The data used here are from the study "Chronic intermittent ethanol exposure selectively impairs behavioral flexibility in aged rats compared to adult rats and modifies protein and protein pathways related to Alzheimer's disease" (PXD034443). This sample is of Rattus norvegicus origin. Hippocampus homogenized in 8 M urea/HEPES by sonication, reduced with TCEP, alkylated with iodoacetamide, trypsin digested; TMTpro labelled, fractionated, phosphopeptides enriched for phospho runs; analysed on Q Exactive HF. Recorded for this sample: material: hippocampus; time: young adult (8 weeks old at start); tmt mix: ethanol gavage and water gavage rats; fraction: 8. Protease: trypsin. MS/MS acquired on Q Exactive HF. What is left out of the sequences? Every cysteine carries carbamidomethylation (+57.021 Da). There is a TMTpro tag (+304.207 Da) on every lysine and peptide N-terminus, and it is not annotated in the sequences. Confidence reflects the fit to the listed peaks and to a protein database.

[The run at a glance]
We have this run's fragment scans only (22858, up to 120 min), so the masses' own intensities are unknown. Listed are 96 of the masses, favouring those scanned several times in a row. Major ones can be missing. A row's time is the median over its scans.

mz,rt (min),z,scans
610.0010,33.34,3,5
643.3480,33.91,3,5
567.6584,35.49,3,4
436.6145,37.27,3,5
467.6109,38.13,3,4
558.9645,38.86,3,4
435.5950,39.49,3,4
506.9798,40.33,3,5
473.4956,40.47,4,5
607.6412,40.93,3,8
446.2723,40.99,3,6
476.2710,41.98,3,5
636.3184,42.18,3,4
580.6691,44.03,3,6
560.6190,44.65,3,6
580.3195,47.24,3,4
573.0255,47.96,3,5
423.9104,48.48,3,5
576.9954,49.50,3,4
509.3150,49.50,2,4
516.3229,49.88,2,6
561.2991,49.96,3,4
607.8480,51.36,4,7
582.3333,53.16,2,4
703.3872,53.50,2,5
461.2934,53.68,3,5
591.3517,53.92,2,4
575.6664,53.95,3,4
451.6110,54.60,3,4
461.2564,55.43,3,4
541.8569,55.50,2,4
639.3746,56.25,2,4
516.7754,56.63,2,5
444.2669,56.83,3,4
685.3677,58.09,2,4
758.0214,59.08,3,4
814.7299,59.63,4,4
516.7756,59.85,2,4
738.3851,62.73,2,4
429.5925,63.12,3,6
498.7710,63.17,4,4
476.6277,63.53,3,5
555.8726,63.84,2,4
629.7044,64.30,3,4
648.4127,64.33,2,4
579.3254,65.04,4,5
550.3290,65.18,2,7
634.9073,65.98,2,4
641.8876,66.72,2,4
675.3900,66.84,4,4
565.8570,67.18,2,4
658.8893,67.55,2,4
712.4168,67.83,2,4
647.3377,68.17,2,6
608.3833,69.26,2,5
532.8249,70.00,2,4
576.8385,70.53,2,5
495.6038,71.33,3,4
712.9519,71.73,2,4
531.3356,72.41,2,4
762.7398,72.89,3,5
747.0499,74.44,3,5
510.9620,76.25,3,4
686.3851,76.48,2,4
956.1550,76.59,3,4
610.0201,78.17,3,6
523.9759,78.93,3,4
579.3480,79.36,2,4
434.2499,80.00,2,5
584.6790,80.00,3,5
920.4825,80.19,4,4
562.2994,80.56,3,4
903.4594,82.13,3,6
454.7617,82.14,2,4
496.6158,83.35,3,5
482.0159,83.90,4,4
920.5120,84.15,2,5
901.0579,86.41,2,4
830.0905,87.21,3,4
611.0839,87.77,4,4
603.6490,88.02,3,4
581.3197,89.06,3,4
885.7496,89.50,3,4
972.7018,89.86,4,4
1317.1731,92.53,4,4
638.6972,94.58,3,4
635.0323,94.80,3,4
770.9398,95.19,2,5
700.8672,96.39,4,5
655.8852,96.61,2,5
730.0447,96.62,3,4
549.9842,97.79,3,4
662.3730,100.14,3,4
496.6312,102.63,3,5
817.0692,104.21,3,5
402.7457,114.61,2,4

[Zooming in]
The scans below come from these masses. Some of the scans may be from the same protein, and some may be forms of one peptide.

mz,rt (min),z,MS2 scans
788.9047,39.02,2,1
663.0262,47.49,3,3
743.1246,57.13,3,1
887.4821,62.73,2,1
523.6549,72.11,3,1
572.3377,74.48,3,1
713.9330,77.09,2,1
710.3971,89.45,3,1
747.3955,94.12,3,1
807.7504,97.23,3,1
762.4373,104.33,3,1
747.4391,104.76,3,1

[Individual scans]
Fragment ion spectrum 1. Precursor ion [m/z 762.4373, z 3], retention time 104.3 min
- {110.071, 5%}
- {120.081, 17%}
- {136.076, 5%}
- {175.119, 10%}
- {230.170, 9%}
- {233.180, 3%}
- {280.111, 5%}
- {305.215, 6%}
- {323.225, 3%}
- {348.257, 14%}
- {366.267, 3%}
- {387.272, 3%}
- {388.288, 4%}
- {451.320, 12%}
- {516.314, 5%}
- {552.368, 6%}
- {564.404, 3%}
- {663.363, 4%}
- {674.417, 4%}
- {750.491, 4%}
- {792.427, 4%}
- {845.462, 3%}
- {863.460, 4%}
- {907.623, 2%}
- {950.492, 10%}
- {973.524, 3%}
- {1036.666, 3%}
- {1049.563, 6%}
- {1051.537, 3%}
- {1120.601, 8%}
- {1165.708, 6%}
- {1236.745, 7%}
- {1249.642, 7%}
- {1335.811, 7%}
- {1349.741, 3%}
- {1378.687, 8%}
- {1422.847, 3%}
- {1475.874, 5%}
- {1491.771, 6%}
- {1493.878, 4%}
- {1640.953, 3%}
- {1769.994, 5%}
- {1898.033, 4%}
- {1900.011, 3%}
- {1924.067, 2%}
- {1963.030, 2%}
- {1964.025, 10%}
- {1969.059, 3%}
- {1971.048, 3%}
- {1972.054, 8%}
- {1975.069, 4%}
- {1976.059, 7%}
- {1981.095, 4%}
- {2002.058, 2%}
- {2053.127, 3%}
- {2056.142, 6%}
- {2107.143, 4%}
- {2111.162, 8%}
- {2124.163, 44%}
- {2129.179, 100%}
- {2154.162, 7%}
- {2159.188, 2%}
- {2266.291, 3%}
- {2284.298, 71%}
Peak identities: 120.081 imm. F; 175.119 y1; 305.215 tag ion; 387.272 y3; 516.314 y4; 792.427 y6; 863.460 y7; 907.623 b3; 950.492 y8; 1036.666 b4; 1049.563 y9; 1120.601 y10; 1165.708 b5; 1236.745 b6; 1249.642 y11; 1335.811 b7; 1378.687 y12; 1422.847 b8; 1475.874 b9-H2O; 1491.771 y13; 1493.878 b9; 1640.953 b10; 1769.994 b11; 1924.067 y14
Top hit: GKIEEAVSAFEELVR - 99%
Protein: Aspartate-beta-hydroxylase (Asph, A0ABK0M848)

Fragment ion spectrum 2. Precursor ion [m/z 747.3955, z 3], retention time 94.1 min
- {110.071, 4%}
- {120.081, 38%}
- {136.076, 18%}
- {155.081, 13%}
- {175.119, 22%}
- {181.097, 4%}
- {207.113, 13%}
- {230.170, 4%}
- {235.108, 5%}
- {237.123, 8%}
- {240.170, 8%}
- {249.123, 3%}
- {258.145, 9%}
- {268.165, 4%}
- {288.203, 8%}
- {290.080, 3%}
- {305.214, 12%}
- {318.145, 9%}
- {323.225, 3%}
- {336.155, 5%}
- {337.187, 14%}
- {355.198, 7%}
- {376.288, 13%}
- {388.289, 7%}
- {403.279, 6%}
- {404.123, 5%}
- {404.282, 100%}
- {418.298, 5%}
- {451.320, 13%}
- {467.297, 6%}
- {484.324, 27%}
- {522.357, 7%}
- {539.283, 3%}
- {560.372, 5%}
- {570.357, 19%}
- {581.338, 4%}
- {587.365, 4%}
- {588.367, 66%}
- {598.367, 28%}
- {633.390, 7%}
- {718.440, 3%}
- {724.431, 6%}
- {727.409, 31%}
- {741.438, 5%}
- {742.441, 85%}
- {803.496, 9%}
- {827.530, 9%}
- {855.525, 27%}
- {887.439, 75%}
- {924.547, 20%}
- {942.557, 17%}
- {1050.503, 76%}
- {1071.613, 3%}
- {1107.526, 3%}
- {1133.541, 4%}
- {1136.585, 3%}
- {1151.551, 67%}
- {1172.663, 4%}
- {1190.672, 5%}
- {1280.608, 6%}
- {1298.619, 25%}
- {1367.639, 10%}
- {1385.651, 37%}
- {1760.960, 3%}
Peak identities: 120.081 imm. F; 136.076 imm. Y; 155.081 int. PG; 175.119 y1; 207.113 int. SF-CO; 235.108 int. SF; 249.123 int. FT; 258.145 int. GIS; 268.165 int. PGI; 288.203 y2; 290.080 int. CE; 305.214 tag ion; 318.145 int. SFT-H2O; 336.155 int. SFT; 355.198 int. SPGI; 376.288 a1; 404.123 int. CEN; 404.282 b1; 467.297 y4-NH3; 484.324 y4; 539.283 int. PSPGIS; 560.372 a3; 570.357 b3-H2O; 581.338 y5-NH3; 588.367 b3; 598.367 y5; 724.431 b5-H2O; 727.409 y6; 742.441 b5; 827.530 a6; 855.525 b6; 887.439 y7; 924.547 b7-H2O; 942.557 b7; 1050.503 y8; 1071.613 b8-H2O; 1133.541 y9-H2O; 1151.551 y9; 1172.663 b9-H2O; 1190.672 b9; 1280.608 y10-H2O; 1298.619 y10; 1367.639 y11-H2O; 1385.651 y11
Top hit: VPSPGISFTYCENPVLR - 99%
Protein: Plexin-B2 (Plxnb2, A6K7K6)

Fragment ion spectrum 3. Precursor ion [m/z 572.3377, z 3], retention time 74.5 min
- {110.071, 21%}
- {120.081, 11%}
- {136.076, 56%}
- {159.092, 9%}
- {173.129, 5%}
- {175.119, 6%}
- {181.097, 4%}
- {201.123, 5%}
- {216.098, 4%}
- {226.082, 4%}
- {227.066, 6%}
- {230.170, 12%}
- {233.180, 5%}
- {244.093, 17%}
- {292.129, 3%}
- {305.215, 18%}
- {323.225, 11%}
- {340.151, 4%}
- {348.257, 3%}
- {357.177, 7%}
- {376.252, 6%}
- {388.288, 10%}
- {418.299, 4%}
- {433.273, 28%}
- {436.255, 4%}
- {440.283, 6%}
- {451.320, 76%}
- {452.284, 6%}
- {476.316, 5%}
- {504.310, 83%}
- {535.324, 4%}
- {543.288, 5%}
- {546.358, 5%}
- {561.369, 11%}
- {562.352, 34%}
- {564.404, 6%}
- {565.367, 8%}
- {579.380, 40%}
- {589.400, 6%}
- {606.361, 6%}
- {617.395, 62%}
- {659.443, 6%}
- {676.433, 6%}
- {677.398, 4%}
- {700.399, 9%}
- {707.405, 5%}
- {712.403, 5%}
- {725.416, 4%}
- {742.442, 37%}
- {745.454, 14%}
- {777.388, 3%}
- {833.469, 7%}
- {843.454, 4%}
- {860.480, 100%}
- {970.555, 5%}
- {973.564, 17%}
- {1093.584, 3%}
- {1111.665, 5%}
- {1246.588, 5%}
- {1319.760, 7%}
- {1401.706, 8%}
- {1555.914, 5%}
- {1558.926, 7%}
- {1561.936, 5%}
Peak identities: 136.076 imm. Y; 216.098 int. QD-CO; 244.093 int. QD; 292.129 int. YQ; 305.215 tag ion; 357.177 int. LQD; 433.273 b1; 451.320 y1; 476.316 a2; 504.310 b2; 561.369 y2-H2O; 562.352 y2-NH3; 579.380 y2; 589.400 a3; 617.395 b3; 725.416 y3-NH3; 742.442 y3; 745.454 b4; 843.454 b5-NH3; 860.480 b5; 970.555 y5; 973.564 b6
Top hit: QALQDLYQK - 99%
Protein: Nonsense-mediated mRNA decay factor (Smg7, D4ACJ3)

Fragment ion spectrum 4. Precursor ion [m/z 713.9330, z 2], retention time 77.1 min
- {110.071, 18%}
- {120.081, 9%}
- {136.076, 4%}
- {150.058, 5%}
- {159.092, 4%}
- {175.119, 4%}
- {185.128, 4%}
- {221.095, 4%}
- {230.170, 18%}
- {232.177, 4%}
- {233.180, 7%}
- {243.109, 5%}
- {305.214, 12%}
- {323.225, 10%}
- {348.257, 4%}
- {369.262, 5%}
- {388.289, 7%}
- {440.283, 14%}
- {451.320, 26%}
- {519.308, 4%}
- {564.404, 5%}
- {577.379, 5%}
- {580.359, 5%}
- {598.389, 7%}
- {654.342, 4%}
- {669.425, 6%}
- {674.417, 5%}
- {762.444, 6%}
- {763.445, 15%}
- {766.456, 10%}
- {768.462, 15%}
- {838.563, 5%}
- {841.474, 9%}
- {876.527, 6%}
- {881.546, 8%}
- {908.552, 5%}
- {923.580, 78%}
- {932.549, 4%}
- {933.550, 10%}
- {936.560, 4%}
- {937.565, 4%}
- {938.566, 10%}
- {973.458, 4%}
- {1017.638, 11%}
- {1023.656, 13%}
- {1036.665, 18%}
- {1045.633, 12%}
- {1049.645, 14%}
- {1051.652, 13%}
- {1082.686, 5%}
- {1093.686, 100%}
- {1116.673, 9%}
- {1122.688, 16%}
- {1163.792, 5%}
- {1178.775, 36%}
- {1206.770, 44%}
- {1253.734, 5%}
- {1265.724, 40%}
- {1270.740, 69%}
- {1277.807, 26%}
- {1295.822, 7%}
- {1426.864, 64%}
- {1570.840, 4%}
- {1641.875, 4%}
Peak identities: 150.058 y1; 221.095 y2; 305.214 tag ion; 923.580 b3; 1036.665 b4; 1093.686 b5; 1178.775 a6; 1206.770 b6; 1277.807 b7; 1426.864 prec
Top hit: KADIGIAM - 95%
Protein: Sodium/potassium-transporting ATPase subunit alpha-2 (Atp1a2, P06686) (or a close relative)

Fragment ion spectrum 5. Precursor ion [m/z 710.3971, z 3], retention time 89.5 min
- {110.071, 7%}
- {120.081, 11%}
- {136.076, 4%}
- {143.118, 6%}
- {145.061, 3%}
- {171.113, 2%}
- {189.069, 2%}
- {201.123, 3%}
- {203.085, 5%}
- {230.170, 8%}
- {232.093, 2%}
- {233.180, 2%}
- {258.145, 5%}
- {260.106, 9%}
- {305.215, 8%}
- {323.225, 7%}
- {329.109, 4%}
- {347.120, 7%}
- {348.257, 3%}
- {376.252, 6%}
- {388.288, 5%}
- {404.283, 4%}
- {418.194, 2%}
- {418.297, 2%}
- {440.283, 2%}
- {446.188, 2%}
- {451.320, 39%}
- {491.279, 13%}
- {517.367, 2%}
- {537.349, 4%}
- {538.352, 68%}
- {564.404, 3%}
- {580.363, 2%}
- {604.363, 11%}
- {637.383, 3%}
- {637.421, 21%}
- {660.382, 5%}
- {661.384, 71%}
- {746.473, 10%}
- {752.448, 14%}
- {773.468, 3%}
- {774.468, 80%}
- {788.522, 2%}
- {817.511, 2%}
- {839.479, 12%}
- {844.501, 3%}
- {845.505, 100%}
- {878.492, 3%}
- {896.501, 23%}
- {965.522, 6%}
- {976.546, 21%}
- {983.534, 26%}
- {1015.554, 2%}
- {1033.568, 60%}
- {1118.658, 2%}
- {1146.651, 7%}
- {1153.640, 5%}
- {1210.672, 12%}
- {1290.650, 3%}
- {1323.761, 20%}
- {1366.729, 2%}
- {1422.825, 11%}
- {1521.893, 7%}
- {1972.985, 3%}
Peak identities: 143.118 int. IG-CO; 145.061 int. SG; 171.113 int. IG; 189.069 int. MG; 201.123 int. IS; 203.085 int. AM; 232.093 int. SGS; 258.145 int. GIS; 260.106 int. AMG; 305.215 tag ion; 347.120 int. SGSD; 348.257 a1; 376.252 b1; 451.320 y1; 491.279 b2; 538.352 y2; 604.363 b3; 637.421 y3; 661.384 b4; 746.473 a5; 752.448 y4; 774.468 b5; 817.511 a6; 839.479 y5; 845.505 b6; 878.492 y6-H2O; 896.501 y6; 965.522 y7-H2O; 976.546 b7; 983.534 y7; 1015.554 b8-H2O; 1033.568 b8; 1118.658 a9; 1146.651 b9; 1153.640 y9
Top hit: ADIGIAMGISGSDVSK - 99%
Protein: Sodium/potassium-transporting ATPase subunit alpha-2 (Atp1a2, P06686)

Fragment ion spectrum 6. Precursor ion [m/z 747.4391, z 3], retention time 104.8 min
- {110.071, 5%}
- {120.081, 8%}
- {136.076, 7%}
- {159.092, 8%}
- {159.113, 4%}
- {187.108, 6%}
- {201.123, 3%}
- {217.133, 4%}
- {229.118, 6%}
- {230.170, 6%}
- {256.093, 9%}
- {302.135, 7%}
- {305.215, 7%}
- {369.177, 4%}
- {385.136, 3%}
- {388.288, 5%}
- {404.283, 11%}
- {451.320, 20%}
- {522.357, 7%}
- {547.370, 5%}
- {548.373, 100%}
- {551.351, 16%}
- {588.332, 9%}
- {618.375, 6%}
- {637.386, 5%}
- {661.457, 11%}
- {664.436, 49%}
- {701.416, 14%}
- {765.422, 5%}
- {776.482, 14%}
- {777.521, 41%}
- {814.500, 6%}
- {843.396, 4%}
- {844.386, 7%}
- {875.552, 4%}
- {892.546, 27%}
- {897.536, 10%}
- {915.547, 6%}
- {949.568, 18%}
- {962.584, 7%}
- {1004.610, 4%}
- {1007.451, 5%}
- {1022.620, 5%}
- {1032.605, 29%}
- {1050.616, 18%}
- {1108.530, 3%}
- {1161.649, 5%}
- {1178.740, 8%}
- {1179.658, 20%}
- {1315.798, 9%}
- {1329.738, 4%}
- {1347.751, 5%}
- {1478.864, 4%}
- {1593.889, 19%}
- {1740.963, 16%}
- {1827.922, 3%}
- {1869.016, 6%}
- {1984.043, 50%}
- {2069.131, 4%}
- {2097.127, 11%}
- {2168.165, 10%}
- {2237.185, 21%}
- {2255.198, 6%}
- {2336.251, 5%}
Peak identities: 120.081 imm. F; 159.113 int. VS-CO; 187.108 int. VS; 201.123 int. LD-CO; 229.118 int. LD; 302.135 int. SVD; 305.215 tag ion; 404.283 b1; 451.320 y1; 548.373 y2; 551.351 b2; 661.457 y3; 664.436 b3; 776.482 y4; 777.521 b4; 875.552 y5; 892.546 b5; 949.568 b6; 962.584 y6; 1022.620 a7; 1032.605 b7-H2O; 1050.616 b7; 1161.649 b8-H2O; 1179.658 b8; 1347.751 b10-H2O
Top hit: VFLLDGTEVSVDLPK - 99%
Protein: Band 4.1-like protein 4B (Epb41l4b, B2RYE5)

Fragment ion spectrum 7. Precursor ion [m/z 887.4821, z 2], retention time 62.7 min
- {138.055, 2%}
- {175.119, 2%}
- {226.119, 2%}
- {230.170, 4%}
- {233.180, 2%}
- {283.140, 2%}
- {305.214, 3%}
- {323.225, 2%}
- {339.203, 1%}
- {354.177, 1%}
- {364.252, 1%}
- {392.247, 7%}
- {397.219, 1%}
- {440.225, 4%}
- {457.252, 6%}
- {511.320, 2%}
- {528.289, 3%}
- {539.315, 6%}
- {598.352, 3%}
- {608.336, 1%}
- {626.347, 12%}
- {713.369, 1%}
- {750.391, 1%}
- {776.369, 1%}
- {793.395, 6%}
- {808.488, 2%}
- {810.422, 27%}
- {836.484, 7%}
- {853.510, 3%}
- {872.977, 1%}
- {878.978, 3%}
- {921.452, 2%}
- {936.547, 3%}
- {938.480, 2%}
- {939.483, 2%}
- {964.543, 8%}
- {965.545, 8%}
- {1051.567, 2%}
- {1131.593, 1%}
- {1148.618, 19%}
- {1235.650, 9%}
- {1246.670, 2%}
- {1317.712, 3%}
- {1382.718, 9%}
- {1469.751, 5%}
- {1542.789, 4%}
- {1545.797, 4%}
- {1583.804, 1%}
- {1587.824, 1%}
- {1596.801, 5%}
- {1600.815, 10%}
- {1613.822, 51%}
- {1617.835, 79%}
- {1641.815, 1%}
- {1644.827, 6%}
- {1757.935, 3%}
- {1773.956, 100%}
Peak identities: 175.119 y1; 283.140 int. QPG; 305.214 tag ion; 339.203 int. PLQ; 354.177 int. PGQA; 364.252 a1; 392.247 b1; 440.225 y4-NH3; 457.252 y4; 511.320 a2; 528.289 y5; 539.315 b2; 598.352 a3; 608.336 b3-H2O; 626.347 b3; 713.369 y7; 793.395 y8-NH3; 808.488 a5; 810.422 y8; 836.484 b5; 921.452 y9-NH3; 936.547 a6; 938.480 y9; 939.483 y9+i; 964.543 b6; 965.545 b6+i; 1051.567 y10; 1131.593 y11-NH3; 1148.618 y11; 1235.650 y12; 1246.670 b9; 1317.712 b10; 1382.718 y13; 1773.956 prec
Top hit: SFSPLQPGQAPQGR - 99%
Protein: Autophagy-related protein 9A (Atg9a, Q5FWU3)

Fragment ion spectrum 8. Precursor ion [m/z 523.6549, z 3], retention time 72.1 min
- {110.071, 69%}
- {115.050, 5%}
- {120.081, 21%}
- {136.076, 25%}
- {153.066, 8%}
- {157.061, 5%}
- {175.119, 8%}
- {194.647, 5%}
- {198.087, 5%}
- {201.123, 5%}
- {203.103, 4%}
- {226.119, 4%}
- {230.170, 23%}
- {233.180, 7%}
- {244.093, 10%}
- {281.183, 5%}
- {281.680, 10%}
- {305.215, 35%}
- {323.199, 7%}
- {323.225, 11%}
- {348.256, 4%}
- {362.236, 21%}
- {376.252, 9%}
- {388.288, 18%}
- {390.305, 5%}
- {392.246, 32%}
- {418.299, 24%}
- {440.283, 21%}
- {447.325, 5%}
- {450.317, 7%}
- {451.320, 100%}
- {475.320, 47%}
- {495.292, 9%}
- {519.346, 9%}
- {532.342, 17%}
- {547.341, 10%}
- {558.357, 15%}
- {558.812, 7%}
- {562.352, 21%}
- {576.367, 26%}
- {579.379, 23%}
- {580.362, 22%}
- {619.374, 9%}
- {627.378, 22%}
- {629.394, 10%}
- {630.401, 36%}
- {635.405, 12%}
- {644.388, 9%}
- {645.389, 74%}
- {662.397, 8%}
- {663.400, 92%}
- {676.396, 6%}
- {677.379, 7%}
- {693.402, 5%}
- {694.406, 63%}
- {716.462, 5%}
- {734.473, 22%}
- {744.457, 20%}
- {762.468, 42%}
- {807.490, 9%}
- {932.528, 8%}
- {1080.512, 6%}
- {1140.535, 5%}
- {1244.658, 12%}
Peak identities: 244.093 int. N[Deamidated]Q; 281.680 y2-NH3²⁺; 305.215 tag ion; 362.236 b1; 447.325 a2; 451.320 y1; 475.320 b2; 558.357 b3-H2O; 562.352 y2-NH3; 576.367 b3; 579.379 y2; 635.405 a4; 645.389 b4-H2O; 663.400 b4; 676.396 y3-H2O; 677.379 y3-NH3; 694.406 y3; 734.473 a5; 744.457 b5-H2O; 762.468 b5; 807.490 y4
Top hit: GLTSVIN[Deamidated]QK - 85%; else GLTSVINQ[Deamidated]K - 10%
The peaks do not settle the modification site.
Protein: L-lactate dehydrogenase B chain (Ldhb, P42123)

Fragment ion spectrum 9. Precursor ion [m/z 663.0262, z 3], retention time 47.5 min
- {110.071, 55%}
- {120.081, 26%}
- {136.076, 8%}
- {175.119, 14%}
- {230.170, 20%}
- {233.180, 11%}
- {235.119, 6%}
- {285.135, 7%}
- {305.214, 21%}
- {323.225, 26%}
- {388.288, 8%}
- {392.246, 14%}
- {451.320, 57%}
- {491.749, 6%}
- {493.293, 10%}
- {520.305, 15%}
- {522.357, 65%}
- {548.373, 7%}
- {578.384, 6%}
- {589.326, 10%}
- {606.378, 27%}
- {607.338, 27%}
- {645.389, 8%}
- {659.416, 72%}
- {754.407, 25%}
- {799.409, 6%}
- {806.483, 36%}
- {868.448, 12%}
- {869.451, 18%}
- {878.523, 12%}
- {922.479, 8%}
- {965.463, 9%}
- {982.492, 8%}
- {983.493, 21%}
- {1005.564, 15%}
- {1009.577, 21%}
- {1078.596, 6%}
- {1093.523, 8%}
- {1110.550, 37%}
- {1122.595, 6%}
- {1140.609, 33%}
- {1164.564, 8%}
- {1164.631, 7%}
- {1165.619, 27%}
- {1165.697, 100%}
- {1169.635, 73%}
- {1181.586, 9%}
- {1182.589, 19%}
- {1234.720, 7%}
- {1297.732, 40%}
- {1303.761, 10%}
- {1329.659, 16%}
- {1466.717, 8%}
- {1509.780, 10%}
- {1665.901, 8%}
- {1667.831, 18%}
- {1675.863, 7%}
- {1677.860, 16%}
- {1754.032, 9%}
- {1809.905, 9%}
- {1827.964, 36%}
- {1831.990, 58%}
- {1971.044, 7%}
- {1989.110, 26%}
Peak identities: 110.071 imm. H; 120.081 imm. F; 305.214 tag ion; 392.246 b1; 451.320 y1; 520.305 b2; 522.357 y2; 589.326 b3-H2O; 607.338 b3; 659.416 y3; 754.407 b4; 806.483 y4; 868.448 b5; 965.463 b6-NH3; 982.492 b6; 1093.523 b7-NH3; 1110.550 b7; 1164.564 b8-NH3; 1181.586 b8
Top hit: SQSFNNQAFHAK - 99%
Protein: Protein phosphatase 4, regulatory subunit 4 (Ppp4r4, A0A8I6ADF5)

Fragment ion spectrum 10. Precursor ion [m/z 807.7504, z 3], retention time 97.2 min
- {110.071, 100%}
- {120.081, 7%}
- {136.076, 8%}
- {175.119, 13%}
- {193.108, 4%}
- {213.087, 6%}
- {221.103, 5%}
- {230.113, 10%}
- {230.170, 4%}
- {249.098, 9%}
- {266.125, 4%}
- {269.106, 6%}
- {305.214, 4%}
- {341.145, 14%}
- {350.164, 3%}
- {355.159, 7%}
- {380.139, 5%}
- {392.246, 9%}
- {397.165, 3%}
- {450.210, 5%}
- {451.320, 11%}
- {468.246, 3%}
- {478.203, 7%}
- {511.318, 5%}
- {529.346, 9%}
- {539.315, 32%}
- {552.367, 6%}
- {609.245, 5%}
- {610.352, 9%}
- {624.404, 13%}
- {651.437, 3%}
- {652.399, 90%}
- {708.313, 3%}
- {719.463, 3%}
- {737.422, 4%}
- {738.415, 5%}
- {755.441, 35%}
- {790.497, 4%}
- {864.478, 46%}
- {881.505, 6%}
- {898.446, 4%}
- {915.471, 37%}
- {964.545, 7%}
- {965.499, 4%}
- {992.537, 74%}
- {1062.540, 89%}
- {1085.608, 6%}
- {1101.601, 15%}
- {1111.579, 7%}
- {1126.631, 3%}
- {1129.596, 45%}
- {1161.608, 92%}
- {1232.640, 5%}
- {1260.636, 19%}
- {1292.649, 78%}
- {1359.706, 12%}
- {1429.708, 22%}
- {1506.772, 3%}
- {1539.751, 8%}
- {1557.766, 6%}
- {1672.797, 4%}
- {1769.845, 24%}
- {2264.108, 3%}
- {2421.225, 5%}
Peak identities: 110.071 imm. H; 120.081 imm. F; 175.119 y1; 213.087 int. PD; 266.125 int. QH; 269.106 int. HM; 305.214 tag ion; 341.145 int. PDQ; 355.159 int. PEQ; 392.246 b1; 397.165 int. QHM; 468.246 int. PEQL; 478.203 int. PDQH; 511.318 a2; 529.346 y4; 539.315 b2; 609.245 int. PDQHM; 624.404 a3; 652.399 b3; 708.313 int. PDQHMV; 738.415 y6-NH3; 755.441 y6; 864.478 b5; 898.446 y7-NH3; 915.471 y7; 964.545 a6; 992.537 b6; 1062.540 y8; 1101.601 a7; 1111.579 b7-H2O; 1129.596 b7; 1161.608 y9; 1232.640 a8; 1260.636 b8; 1292.649 y10; 1359.706 b9; 1429.708 y11; 1506.772 b10; 1539.751 y12-H2O; 1557.766 y12; 1672.797 y13; 1769.845 y14; 2421.225 prec
Top hit: SFIPDQHMVFCPEQLLR - 99%
Protein: Autophagy-related protein 9A (Atg9a, Q5FWU3)

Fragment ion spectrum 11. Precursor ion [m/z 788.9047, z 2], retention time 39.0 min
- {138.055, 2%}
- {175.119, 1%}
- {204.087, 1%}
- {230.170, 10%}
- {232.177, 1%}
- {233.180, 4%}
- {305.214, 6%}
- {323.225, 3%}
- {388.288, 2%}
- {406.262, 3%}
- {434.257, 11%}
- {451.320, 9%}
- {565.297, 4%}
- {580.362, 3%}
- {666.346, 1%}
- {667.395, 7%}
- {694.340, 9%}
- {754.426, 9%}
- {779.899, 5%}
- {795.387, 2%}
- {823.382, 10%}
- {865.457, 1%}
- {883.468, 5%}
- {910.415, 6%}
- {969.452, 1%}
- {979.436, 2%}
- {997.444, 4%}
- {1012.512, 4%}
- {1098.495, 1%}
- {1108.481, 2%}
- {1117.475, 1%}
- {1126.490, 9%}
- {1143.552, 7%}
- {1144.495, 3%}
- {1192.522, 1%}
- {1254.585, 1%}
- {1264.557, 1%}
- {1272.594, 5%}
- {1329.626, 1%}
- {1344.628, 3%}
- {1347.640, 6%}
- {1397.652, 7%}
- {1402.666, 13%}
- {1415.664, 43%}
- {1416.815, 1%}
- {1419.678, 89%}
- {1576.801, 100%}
Peak identities: 305.214 tag ion; 406.262 a1; 434.257 b1; 451.320 y1; 565.297 b2; 580.362 y2; 666.346 a3; 667.395 y3; 694.340 b3; 754.426 y4; 779.899 prec-H2O²⁺; 795.387 a4; 823.382 b4; 865.457 y5-H2O; 883.468 y5; 910.415 b5; 969.452 a6; 979.436 b6-H2O; 997.444 b6; 1012.512 y6; 1098.495 a7; 1108.481 b7-H2O; 1126.490 b7; 1143.552 y7; 1576.801 prec
Top hit: EMEESSEK - 99%
Protein: Caveolae-associated protein 2 (Cavin2, Q66H98)

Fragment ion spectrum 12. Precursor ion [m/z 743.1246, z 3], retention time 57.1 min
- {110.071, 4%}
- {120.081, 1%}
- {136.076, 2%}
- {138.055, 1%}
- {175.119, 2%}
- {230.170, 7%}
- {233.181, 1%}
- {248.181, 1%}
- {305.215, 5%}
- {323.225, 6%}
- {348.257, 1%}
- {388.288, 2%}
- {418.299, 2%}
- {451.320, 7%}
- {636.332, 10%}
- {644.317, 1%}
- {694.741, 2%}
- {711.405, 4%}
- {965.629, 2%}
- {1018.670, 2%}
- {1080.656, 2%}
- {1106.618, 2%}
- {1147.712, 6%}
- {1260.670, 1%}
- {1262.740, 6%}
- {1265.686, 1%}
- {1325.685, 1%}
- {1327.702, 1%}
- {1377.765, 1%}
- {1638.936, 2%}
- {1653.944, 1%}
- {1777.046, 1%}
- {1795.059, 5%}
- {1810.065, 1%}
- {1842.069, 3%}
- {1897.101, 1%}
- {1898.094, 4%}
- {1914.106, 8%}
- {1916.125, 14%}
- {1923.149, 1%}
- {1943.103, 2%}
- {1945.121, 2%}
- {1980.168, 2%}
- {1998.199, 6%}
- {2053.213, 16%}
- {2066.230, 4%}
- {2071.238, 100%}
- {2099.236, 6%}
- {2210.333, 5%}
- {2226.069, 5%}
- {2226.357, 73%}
Peak identities: 305.215 tag ion; 418.299 b1; 451.320 y1; 965.629 b3; 1018.670 y6; 1080.656 b4; 1147.712 y7; 1262.740 y8; 1377.765 y9; 1777.046 b10; 1810.065 y10
Top hit: LKDDEVAQLRK - 90%
Protein: L-lactate dehydrogenase B chain (Ldhb, P42123)

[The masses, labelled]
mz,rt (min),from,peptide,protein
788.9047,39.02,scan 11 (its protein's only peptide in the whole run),EMEESSEK,Cavin2 (rests on one peptide)
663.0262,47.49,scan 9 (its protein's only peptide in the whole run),SQSFNNQAFHAK,Ppp4r4 (rests on one peptide)
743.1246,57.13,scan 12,LKDDEVAQLRK,Ldhb
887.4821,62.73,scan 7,SFSPLQPGQAPQGR,Atg9a
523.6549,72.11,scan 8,GLTSVIN[Deamidated]QK (site uncertain),Ldhb
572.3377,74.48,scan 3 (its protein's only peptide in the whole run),QALQDLYQK,Smg7 (rests on one peptide)
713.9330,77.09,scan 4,KADIGIAM,Atp1a2 (or a close relative)
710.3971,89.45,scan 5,ADIGIAMGISGSDVSK,Atp1a2
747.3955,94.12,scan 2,VPSPGISFTYCENPVLR,Plxnb2
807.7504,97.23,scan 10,SFIPDQHMVFCPEQLLR,Atg9a
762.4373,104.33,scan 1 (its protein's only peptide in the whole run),GKIEEAVSAFEELVR,Asph (rests on one peptide)
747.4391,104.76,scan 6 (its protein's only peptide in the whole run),VFLLDGTEVSVDLPK,Epb41l4b (rests on one peptide)

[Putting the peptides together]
- Scans 4 and 5: 2 peptides of Sodium/potassium-transporting ATPase subunit alpha-2 (Atp1a2, P06686). These scans cover residues 724-740 of its 1020 residues. 1 of the peptides could also come from a close relative.
- Scans 7 and 10: 2 peptides of Autophagy-related protein 9A (Atg9a, Q5FWU3). These scans cover residues 423-439 and 654-667 of its 839 residues.
- Scans 8 and 12: 2 peptides of L-lactate dehydrogenase B chain (Ldhb, P42123). These scans cover residues 300-319 of its 334 residues.